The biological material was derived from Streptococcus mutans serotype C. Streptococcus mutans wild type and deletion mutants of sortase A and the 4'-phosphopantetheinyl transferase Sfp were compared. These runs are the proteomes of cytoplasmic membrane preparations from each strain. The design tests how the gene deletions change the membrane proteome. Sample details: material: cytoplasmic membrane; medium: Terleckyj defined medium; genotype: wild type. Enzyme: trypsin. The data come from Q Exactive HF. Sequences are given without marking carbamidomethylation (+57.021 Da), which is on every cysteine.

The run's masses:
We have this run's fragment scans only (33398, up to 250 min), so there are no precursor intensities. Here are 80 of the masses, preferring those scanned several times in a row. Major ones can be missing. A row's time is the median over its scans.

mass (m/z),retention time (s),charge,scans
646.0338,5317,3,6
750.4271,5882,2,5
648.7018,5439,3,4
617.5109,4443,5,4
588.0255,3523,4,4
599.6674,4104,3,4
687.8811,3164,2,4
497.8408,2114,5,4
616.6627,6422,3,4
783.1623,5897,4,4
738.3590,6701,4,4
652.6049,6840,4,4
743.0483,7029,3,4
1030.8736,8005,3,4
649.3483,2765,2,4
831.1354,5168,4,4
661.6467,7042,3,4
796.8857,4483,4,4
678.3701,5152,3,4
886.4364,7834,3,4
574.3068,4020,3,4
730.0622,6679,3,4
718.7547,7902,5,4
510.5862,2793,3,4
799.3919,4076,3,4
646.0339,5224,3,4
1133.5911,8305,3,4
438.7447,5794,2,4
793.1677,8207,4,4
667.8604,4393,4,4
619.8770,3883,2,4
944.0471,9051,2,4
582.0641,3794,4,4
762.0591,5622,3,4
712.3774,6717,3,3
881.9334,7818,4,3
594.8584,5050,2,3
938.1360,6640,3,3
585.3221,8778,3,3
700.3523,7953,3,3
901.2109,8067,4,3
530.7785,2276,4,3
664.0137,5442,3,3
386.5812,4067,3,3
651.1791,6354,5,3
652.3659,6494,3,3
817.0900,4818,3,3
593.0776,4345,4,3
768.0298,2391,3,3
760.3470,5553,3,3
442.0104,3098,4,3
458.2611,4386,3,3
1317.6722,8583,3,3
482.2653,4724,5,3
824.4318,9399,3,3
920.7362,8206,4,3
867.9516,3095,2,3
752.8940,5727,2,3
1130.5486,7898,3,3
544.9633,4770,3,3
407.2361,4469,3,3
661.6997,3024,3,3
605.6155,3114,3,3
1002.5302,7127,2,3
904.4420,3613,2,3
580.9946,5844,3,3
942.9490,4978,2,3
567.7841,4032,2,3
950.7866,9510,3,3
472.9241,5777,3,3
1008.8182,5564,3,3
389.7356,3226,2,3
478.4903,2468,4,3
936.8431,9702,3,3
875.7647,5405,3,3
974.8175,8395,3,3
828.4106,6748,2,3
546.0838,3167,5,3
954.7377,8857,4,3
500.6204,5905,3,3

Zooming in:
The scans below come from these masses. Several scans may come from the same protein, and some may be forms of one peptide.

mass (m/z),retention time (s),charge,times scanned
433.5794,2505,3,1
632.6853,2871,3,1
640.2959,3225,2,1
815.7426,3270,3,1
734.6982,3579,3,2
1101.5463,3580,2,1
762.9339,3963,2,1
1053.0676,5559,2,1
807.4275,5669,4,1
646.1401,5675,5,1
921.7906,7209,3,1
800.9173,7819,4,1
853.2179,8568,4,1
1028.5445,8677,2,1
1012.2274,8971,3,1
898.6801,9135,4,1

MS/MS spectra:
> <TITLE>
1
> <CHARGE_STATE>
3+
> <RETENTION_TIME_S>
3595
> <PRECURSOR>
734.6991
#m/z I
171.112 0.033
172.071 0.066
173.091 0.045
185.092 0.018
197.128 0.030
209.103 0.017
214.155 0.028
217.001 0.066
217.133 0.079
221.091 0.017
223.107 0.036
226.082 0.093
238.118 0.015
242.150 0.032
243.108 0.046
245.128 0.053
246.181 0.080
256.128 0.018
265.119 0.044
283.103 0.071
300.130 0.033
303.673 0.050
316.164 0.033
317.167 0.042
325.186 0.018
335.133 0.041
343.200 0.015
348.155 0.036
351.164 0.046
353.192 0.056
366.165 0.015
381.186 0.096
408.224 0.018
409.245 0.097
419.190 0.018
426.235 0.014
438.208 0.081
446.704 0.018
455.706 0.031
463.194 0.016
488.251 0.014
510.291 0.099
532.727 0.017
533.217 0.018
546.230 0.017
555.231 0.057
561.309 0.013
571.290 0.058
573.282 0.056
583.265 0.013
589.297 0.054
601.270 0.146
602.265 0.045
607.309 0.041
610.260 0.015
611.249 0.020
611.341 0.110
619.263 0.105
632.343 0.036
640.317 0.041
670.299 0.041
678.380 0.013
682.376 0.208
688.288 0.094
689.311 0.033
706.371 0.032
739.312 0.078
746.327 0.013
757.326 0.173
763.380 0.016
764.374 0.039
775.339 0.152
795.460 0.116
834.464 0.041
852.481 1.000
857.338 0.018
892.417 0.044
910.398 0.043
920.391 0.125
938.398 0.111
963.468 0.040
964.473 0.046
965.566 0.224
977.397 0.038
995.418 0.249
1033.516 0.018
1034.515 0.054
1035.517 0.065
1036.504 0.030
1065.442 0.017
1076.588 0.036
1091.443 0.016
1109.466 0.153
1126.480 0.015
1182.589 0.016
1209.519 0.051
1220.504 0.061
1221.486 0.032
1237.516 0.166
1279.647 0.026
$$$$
Likeliest peptide: TAAHGYSSYGNQIGLATTYVK
Estimated probability: 99%
Fragment annotation: y(2) (246.181); y(3) (409.245); y(4) (510.291); y(5) (611.341); y(6) (682.376); y(7) (795.460); y(8) (852.481); y(9) (965.566); b(2) (173.091); b(4) (381.186); b(5) (438.208); b(6) (601.270); b(8) (775.339); b(9) (938.398); b(10) (995.418); b(11) (1109.466); b(11)(2+) (555.231); b(12) (1237.516); b(12)(2+) (619.263); y(8)-H2O (834.464); y(10)-NH3 (1076.588); b(6)-H2O (583.265); b(7)-H2O (670.299); b(8)-H2O (757.326); b(9)-H2O (920.391); b(10)-H2O (977.397); b(11)-H2O (1091.443); b(11)-H2O(2+) (546.230); b(12)-NH3 (1220.504); b(12)-H2O(2+) (610.260); a(4) (353.192); a(9) (910.398); a(12) (1209.519); internal IG (171.112); internal GN (172.071); internal AH (209.103); internal QI-CO (214.155); internal GY (221.091); internal QI (242.150); internal NQ (243.108); internal TY (265.119); internal GNQ (300.130); internal YGN (335.133); internal GLAT (343.200); internal TTY-H2O (348.155); internal TTY (366.165); internal YGNQ (463.194)

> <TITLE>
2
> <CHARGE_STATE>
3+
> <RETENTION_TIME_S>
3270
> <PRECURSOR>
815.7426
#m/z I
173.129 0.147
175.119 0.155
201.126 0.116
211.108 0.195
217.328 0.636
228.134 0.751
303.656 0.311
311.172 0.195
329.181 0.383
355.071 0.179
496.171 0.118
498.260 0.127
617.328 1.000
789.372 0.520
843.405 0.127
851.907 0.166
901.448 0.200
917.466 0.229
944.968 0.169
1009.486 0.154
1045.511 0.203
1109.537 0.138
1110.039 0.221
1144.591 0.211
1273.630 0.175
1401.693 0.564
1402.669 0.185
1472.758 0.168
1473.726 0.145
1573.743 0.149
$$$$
Likeliest peptide: VQTVESVETAGAEVQKGN(deam)AIEER
Estimated probability: 98%
Fragment annotation: y(1) (175.119); y(5) (617.328); y(7) (789.372); y(8) (917.466); y(9) (1045.511); y(10) (1144.591); y(11) (1273.630); y(13) (1401.693); y(16)(2+) (851.907); y(17)(2+) (901.448); y(18)(2+) (944.968); y(19)(2+) (1009.486); y(21)(2+) (1109.537); b(2) (228.134); b(3) (329.181); y(16)-NH3(2+) (843.405); b(2)-NH3 (211.108); b(3)-H2O (311.172); y(21)(2+)+i (1110.039)

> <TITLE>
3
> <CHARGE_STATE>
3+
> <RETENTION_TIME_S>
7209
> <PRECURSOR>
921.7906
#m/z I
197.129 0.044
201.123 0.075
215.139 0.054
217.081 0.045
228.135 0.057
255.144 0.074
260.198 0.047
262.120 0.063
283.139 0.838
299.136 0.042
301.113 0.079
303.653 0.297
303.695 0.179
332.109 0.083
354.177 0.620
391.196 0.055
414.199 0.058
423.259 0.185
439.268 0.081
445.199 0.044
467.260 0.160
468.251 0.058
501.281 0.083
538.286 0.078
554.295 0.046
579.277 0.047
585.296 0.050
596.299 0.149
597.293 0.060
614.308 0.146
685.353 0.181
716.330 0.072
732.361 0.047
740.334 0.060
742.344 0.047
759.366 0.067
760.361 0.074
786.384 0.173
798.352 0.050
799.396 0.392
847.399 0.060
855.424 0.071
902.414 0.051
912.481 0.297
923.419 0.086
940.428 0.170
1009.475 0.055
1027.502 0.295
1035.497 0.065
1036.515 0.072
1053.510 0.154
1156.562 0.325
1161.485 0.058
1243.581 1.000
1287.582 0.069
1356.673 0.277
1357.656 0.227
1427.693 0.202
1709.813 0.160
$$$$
Likeliest peptide: TVGENIYYIPGQAISEDINFDYIK as its M+1 isotope
Estimated probability: 90%
Fragment annotation: y(2) (260.198); y(3) (423.259); y(4) (538.286); y(5) (685.353); y(6) (799.396); y(7) (912.481); y(8) (1027.502); y(9) (1156.562); y(10) (1243.581); y(11) (1356.673); y(12) (1427.693); y(15) (1709.813); y(15)(2+) (855.424); b(2) (201.123); b(6) (614.308); b(8) (940.428); b(9) (1053.510); y(6)-H2O(2+) (391.196); b(6)-H2O (596.299); b(6)-NH3 (597.293); b(7)-H2O (759.366); b(7)-NH3 (760.361); b(8)-NH3 (923.419); b(9)-H2O (1035.497); b(9)-NH3 (1036.515); internal SE (217.081); internal NI (228.135); internal NF (262.120); internal PGQ (283.139); internal GEN (301.113); internal SED (332.109); internal PGQA (354.177); internal GENI (414.199); internal PGQAI (467.260); internal PGQAIS (554.295)

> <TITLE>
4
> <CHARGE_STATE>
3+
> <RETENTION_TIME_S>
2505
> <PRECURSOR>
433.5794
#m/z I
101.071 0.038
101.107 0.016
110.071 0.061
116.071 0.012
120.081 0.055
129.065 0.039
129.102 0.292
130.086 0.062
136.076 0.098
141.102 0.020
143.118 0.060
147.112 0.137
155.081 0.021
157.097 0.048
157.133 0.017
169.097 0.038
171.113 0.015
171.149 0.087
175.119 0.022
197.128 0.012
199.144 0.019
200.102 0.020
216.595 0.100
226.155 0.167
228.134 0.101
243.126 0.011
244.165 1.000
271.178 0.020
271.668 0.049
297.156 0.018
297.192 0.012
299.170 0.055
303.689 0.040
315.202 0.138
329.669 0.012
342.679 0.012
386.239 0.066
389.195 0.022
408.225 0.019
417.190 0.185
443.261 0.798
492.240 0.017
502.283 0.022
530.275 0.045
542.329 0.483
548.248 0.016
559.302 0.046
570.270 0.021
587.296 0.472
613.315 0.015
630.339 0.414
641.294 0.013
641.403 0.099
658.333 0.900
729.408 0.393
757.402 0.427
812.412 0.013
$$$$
Likeliest peptide: RMELGAVVGAAPK
Estimated probability: 99%
Fragment annotation: y(1) (147.112); y(2) (244.165); y(3) (315.202); y(4) (386.239); y(5) (443.261); y(6) (542.329); y(6)(2+) (271.668); y(7) (641.403); b(3) (417.190); b(4) (530.275); b(5) (587.296); b(6) (658.333); b(6)(2+) (329.669); b(7) (757.402); y(1)-H2O (129.102); y(1)-NH3 (130.086); y(2)-H2O (226.155); y(3)-H2O (297.192); b(5)-NH3 (570.270); a(3) (389.195); a(4) (502.283); a(5) (559.302); a(6) (630.339); a(7) (729.408); internal GA-CO (101.071); internal GA (129.065); internal AP-CO (141.102); internal LG-CO (143.118); internal VG (157.097); internal AP (169.097); internal LG (171.113); internal VV-CO (171.149); internal VV (199.144); internal GAA (200.102); internal GAV (228.134); internal GAAP (297.156); internal VGAA (299.170); immonium K (101.107)

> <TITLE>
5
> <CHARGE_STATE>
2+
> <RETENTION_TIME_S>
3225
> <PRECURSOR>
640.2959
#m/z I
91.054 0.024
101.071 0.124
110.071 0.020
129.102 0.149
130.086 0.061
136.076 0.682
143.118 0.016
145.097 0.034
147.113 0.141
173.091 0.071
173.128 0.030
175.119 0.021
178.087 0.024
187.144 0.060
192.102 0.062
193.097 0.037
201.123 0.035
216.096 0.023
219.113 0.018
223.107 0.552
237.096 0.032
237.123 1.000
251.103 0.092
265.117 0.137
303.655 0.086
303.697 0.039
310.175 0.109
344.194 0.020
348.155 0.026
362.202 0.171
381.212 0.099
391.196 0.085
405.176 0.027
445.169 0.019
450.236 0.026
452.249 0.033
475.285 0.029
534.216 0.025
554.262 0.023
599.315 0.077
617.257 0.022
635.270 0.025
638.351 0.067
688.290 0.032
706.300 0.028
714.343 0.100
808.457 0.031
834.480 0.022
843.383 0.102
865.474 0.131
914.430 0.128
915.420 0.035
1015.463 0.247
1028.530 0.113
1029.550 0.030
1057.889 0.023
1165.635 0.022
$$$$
Likeliest peptide: TYTAEDFAAYK
Estimated probability: 99%
Fragment annotation: y(1) (147.113); y(2) (310.175); y(3) (381.212); y(4) (452.249); y(5) (599.315); y(6) (714.343); y(7) (843.383); y(8) (914.430); y(9) (1015.463); b(2) (265.117); y(1)-H2O (129.102); y(1)-NH3 (130.086); b(3)-H2O (348.155); a(2) (237.123); internal TA-CO (145.097); internal TA (173.091); internal FA (219.113); internal DFAA (405.176); immonium Y (136.076)
Further peaks fit a co-eluting peptide: SYYGGLYISQK [z=2] - b(2) (251.103); y(3) (362.202); y(4) (475.285); y(5) (638.351); y(7) (808.457); y(8) (865.474); y(9) (1028.530)

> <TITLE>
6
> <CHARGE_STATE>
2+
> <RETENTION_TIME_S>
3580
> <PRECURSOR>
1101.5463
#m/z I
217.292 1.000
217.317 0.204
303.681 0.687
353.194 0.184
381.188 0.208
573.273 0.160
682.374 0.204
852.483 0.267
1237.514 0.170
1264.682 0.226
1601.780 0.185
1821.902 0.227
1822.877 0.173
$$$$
The same neutral mass as scan 1, in a different charge state and at about the same time. Shared peaks include that scan's b(4), b(12), y(6) and y(8).
Likeliest peptide: TAAHGYSSYGNQIGLATTYVK
Estimated probability: 90%
Fragment annotation: y(6) (682.374); y(8) (852.483); y(12) (1264.682); y(17) (1821.902); b(4) (381.188); b(12) (1237.514); a(4) (353.194)

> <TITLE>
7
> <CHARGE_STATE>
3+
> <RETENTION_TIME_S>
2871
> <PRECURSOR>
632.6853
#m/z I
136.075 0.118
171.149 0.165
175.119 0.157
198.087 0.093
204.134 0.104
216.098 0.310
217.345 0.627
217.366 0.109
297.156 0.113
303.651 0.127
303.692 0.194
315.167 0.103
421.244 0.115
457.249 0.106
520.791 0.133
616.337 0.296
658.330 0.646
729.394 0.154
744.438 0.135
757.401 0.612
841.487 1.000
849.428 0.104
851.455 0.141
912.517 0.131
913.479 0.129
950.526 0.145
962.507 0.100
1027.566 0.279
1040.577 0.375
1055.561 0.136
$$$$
Compared with scan 4, this peptide measures about 597.32 Da heavier. Shared peaks include that scan's b(6) and b(7). Shifted by that mass: that scan's y(1) to 744.438 (y(6) here), y(2) to 841.487 (y(7) here), y(3) to 912.517 (y(8) here), y(5) to 1040.577 (y(10) here).
Likeliest peptide: RMELGAVVGAAPKENVVR
Estimated probability: 99%
Fragment annotation: y(1) (175.119); y(5) (616.337); y(6) (744.438); y(7) (841.487); y(7)(2+) (421.244); y(8) (912.517); y(10) (1040.577); y(10)(2+) (520.791); b(6) (658.330); b(7) (757.401); b(9) (913.479); b(9)(2+) (457.249); b(11) (1055.561); a(11) (1027.566); internal GAAP (297.156)

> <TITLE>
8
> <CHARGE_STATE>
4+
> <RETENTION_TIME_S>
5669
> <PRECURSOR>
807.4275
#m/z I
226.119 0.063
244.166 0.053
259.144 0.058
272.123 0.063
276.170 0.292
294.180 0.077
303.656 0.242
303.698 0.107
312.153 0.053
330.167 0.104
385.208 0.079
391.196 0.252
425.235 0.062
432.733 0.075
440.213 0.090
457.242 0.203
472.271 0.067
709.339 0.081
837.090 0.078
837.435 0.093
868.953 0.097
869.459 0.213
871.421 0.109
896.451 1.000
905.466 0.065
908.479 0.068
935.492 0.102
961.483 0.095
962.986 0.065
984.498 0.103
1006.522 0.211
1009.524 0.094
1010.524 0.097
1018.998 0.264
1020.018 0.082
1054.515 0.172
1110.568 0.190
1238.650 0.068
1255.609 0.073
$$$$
Likeliest peptide: FKDITLPIRPQEFSNSDKTIPNLDYFK
Estimated probability: 90%
Fragment annotation: y(2) (294.180); y(3) (457.242); y(7) (896.451); y(8) (1009.524); y(9) (1110.568); y(10) (1238.650); y(21)(3+) (837.090); y(23)(3+) (908.479); y(25)(3+) (984.498); b(2) (276.170); b(3) (391.196); y(3)-NH3 (440.213); b(2)-NH3 (259.144); internal PQ (226.119); internal DIT-H2O (312.153); internal DIT (330.167); y(8)+i (1010.524)

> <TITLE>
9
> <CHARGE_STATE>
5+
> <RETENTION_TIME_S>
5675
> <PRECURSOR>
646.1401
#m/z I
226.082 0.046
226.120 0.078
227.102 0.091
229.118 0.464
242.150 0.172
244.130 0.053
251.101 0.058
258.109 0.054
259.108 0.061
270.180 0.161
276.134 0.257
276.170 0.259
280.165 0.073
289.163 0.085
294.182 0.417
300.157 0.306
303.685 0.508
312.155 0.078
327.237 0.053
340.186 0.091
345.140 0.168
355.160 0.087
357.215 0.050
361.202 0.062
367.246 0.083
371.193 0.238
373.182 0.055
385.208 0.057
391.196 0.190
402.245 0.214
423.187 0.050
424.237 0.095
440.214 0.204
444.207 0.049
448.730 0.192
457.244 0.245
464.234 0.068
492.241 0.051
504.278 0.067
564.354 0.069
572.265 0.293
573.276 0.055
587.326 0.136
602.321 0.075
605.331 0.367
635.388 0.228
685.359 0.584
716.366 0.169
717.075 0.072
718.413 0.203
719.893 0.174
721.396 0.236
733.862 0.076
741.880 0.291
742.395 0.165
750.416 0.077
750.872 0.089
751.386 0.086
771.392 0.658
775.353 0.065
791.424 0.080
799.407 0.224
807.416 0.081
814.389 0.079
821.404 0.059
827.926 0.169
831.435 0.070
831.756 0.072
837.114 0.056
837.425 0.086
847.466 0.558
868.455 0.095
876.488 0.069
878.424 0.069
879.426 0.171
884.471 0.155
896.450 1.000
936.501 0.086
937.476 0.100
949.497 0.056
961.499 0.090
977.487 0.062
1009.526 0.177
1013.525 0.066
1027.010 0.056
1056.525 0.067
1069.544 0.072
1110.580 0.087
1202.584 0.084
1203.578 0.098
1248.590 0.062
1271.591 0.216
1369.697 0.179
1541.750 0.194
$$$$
Same neutral mass as scan 8, in a different charge state and at about the same time. Recurring here: that scan's b(2), b(3), y(2), y(3), y(7), y(8) and y(9).
Likeliest peptide: FKDITLPIRPQEFSNSDKTIPNLDYFK
Estimated probability: 99%
Fragment annotation: y(2) (294.182); y(3) (457.244); y(4) (572.265); y(5) (685.359); y(6) (799.407); y(7) (896.450); y(7)(2+) (448.730); y(8) (1009.526); y(9) (1110.580); y(14)(2+) (821.404); b(2) (276.170); b(3) (391.196); b(4) (504.278); b(5) (605.331); b(6) (718.413); b(12)(2+) (719.893); b(16)(2+) (937.476); y(3)-NH3 (440.214); y(7)-H2O (878.424); y(7)-NH3 (879.426); b(3)-H2O (373.182); b(4)-NH3(2+) (244.130); b(5)-H2O (587.326); internal PQE (355.160); internal KDI (357.215); internal PIR (367.246); internal PIRPQE (721.396)

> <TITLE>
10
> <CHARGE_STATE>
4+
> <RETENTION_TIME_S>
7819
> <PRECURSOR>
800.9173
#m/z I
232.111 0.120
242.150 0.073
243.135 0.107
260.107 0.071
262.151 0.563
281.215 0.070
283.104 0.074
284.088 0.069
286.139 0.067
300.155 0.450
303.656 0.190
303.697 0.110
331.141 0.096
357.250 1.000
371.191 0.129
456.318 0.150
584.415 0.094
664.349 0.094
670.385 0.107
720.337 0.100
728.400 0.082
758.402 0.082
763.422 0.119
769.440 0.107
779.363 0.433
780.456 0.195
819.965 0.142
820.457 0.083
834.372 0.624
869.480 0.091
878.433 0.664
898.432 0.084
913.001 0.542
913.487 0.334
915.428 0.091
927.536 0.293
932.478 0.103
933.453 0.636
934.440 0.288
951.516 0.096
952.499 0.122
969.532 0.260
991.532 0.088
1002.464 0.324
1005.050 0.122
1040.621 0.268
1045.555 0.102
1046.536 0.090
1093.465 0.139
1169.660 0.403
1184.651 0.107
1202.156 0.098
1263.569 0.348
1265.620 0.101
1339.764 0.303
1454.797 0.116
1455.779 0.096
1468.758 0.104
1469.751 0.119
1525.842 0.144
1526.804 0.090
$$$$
Likeliest peptide: KSNDFGAGGVCVAIGELADGLEIDLDKVPLK
Estimated probability: 99%
Fragment annotation: y(3) (357.250); y(4) (456.318); y(5) (584.415); y(8) (927.536); y(9) (1040.621); y(10) (1169.660); y(12) (1339.764); y(12)(2+) (670.385); y(13) (1454.797); y(14) (1525.842); y(14)(2+) (763.422); y(15)(2+) (819.965); y(17)(2+) (913.001); y(18)(2+) (969.532); y(19)(2+) (1005.050); b(7) (720.337); b(9) (834.372); b(10) (933.453); b(11) (1093.465); b(13) (1263.569); b(10)-H2O (915.428); internal AIG (242.150); internal DGL (286.139); internal IGE (300.155); internal CVA (331.141); internal AIGE (371.191)

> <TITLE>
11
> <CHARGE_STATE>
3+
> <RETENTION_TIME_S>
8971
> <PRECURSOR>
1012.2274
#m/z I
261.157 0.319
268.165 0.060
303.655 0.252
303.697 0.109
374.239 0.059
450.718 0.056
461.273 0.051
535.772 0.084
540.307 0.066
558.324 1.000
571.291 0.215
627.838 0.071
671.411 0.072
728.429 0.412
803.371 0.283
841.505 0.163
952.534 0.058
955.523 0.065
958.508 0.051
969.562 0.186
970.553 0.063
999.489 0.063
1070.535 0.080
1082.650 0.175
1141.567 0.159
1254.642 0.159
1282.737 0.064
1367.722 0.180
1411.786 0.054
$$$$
Likeliest peptide: QADRFGQPVAALLGSIEAQIQLGLPSIGGK
Estimated probability: 98%
Fragment annotation: y(3) (261.157); y(4) (374.239); y(5) (461.273); y(6) (558.324); y(7) (671.411); y(8) (728.429); y(9) (841.505); y(10) (969.562); y(11) (1082.650); y(26)(2+) (1282.737); b(7) (803.371); b(8)(2+) (450.718); b(9) (999.489); b(10) (1070.535); b(10)(2+) (535.772); b(11) (1141.567); b(11)(2+) (571.291); b(12) (1254.642); b(12)(2+) (627.838); b(13) (1367.722); y(6)-H2O (540.307); y(10)-NH3 (952.534); internal PVA (268.165)

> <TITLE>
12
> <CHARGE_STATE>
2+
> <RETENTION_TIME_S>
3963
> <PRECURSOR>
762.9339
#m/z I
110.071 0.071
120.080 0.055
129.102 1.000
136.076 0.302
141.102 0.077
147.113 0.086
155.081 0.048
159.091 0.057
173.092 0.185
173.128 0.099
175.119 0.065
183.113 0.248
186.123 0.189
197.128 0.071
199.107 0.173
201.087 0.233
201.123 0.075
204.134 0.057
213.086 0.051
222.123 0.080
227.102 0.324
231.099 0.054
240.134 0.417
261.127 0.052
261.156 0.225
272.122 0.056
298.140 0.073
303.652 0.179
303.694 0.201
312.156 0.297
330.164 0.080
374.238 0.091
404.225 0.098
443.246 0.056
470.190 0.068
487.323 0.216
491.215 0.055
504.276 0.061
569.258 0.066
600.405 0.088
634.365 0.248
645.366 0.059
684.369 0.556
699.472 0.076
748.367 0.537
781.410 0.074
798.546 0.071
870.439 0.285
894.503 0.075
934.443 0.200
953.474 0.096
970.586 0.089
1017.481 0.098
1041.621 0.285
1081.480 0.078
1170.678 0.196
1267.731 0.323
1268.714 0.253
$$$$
Likeliest peptide: EKPEAGDVVILLGGK
Estimated probability: 99%
Fragment annotation: y(1) (147.113); y(2) (204.134); y(3) (261.156); y(4) (374.238); y(5) (487.323); y(6) (600.405); y(7) (699.472); y(8) (798.546); y(10) (970.586); y(11) (1041.621); y(12) (1170.678); y(13) (1267.731); y(13)(2+) (634.365); y(1)-H2O (129.102); y(2)-H2O (186.123); b(2)-H2O (240.134); internal GDV (272.122); internal PEA (298.140); internal PEAGD (470.190); internal PEAGDV (569.258)

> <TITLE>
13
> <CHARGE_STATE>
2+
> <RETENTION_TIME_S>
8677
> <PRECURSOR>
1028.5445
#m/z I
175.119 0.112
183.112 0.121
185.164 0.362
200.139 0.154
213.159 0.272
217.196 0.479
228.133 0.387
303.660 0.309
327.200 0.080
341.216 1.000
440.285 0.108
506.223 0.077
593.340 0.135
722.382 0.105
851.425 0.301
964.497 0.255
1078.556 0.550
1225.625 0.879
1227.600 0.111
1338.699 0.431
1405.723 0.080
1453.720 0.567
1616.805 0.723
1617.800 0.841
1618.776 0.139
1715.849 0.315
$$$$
Likeliest peptide: IVQVYDIFNLEESLFAR
Estimated probability: 99%
Fragment annotation: y(1) (175.119); y(5) (593.340); y(6) (722.382); y(7) (851.425); y(8) (964.497); y(9) (1078.556); y(10) (1225.625); y(11) (1338.699); y(12) (1453.720); y(13) (1616.805); y(14) (1715.849); b(2) (213.159); b(3) (341.216); b(4) (440.285); a(2) (185.164); internal VQ-CO (200.139); internal VQ (228.133); internal VQV (327.200); internal QVYD (506.223); y(13)+i (1617.800)

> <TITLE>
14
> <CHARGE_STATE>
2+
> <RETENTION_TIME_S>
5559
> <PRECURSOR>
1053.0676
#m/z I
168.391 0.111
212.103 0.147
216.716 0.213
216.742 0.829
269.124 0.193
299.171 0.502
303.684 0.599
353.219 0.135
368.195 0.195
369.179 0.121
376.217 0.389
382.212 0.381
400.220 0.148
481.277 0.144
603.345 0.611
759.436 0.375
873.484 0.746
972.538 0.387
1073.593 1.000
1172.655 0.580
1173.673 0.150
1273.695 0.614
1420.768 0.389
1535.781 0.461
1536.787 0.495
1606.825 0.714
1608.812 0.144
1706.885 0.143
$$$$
Likeliest peptide: IGQTVADFTVTVNGVNLSAAK
Estimated probability: 99%
Fragment annotation: y(4) (376.217); y(6) (603.345); y(8) (759.436); y(9) (873.484); y(10) (972.538); y(11) (1073.593); y(12) (1172.655); y(13) (1273.695); y(14) (1420.768); y(15) (1535.781); y(16) (1606.825); b(3) (299.171); b(4) (400.220); b(4)-H2O (382.212); b(5)-H2O (481.277); y(15)+i (1536.787)

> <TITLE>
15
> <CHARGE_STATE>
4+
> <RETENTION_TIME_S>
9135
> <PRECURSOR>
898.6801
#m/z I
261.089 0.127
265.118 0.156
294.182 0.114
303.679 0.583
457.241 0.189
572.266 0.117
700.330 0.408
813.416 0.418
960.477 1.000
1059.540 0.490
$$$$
Likeliest peptide: TYTAEDFAAYKAEQGLAMEVDDLVFIQDYFK
Estimated probability: 90%
Fragment annotation: y(2) (294.182); y(3) (457.241); y(4) (572.266); y(5) (700.330); y(6) (813.416); y(7) (960.477); y(8) (1059.540); b(2) (265.118); internal ME (261.089)

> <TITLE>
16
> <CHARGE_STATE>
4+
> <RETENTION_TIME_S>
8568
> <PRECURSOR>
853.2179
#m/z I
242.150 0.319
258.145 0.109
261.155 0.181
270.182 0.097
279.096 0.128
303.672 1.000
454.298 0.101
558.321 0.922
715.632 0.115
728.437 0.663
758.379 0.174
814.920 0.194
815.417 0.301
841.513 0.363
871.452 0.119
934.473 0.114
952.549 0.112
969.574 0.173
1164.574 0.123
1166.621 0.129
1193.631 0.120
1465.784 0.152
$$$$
Likeliest peptide: MDKQADRFGQPVAALLGSIEAQIQLGLPSIGGK as its M+1 isotope
Estimated probability: 85%
Not ruled out: other (15%)
Fragment annotation: y(3) (261.155); y(6) (558.321); y(8) (728.437); y(9) (841.513); y(10) (969.574); b(14)(2+) (758.379); b(15)(2+) (814.920); b(16)(2+) (871.452); y(10)-NH3 (952.549); b(18)-H2O(2+) (934.473); b(28)-H2O(2+) (1465.784); internal QI (242.150); internal LGS (258.145); b(15)(2+)+i (815.417)

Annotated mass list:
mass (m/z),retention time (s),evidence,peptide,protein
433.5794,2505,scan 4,RMELGAVVGAAPK,purL
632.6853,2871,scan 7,RMELGAVVGAAPKENVVR,purL
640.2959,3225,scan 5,TYTAEDFAAYK,purL
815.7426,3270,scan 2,VQTVESVETAGAEVQKGN(deam)AIEER,purL
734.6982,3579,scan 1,TAAHGYSSYGNQIGLATTYVK,purL
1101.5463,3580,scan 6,TAAHGYSSYGNQIGLATTYVK,purL
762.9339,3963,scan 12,EKPEAGDVVILLGGK,purL
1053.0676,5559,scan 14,IGQTVADFTVTVNGVNLSAAK,purL
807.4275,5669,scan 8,FKDITLPIRPQEFSNSDKTIPNLDYFK,a variant or close relative of purL
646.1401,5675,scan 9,FKDITLPIRPQEFSNSDKTIPNLDYFK,a variant or close relative of purL
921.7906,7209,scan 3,TVGENIYYIPGQAISEDINFDYIK as its M+1 isotope,purL
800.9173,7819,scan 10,KSNDFGAGGVCVAIGELADGLEIDLDKVPLK,purL
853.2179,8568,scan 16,MDKQADRFGQPVAALLGSIEAQIQLGLPSIGGK as its M+1 isotope,purL
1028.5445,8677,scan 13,IVQVYDIFNLEESLFAR,purL
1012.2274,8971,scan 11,QADRFGQPVAALLGSIEAQIQLGLPSIGGK,purL
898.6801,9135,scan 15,TYTAEDFAAYKAEQGLAMEVDDLVFIQDYFK,purL

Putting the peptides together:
- Scans 1, 2, 3, 4, 5, 6, 7, 8, 9, 10, 11, 12, 13, 14, 15 and 16: 14 peptides of Phosphoribosylformylglycinamidine synthase, (FGAM synthase) (purL, Q8DWL5) or of its close relatives.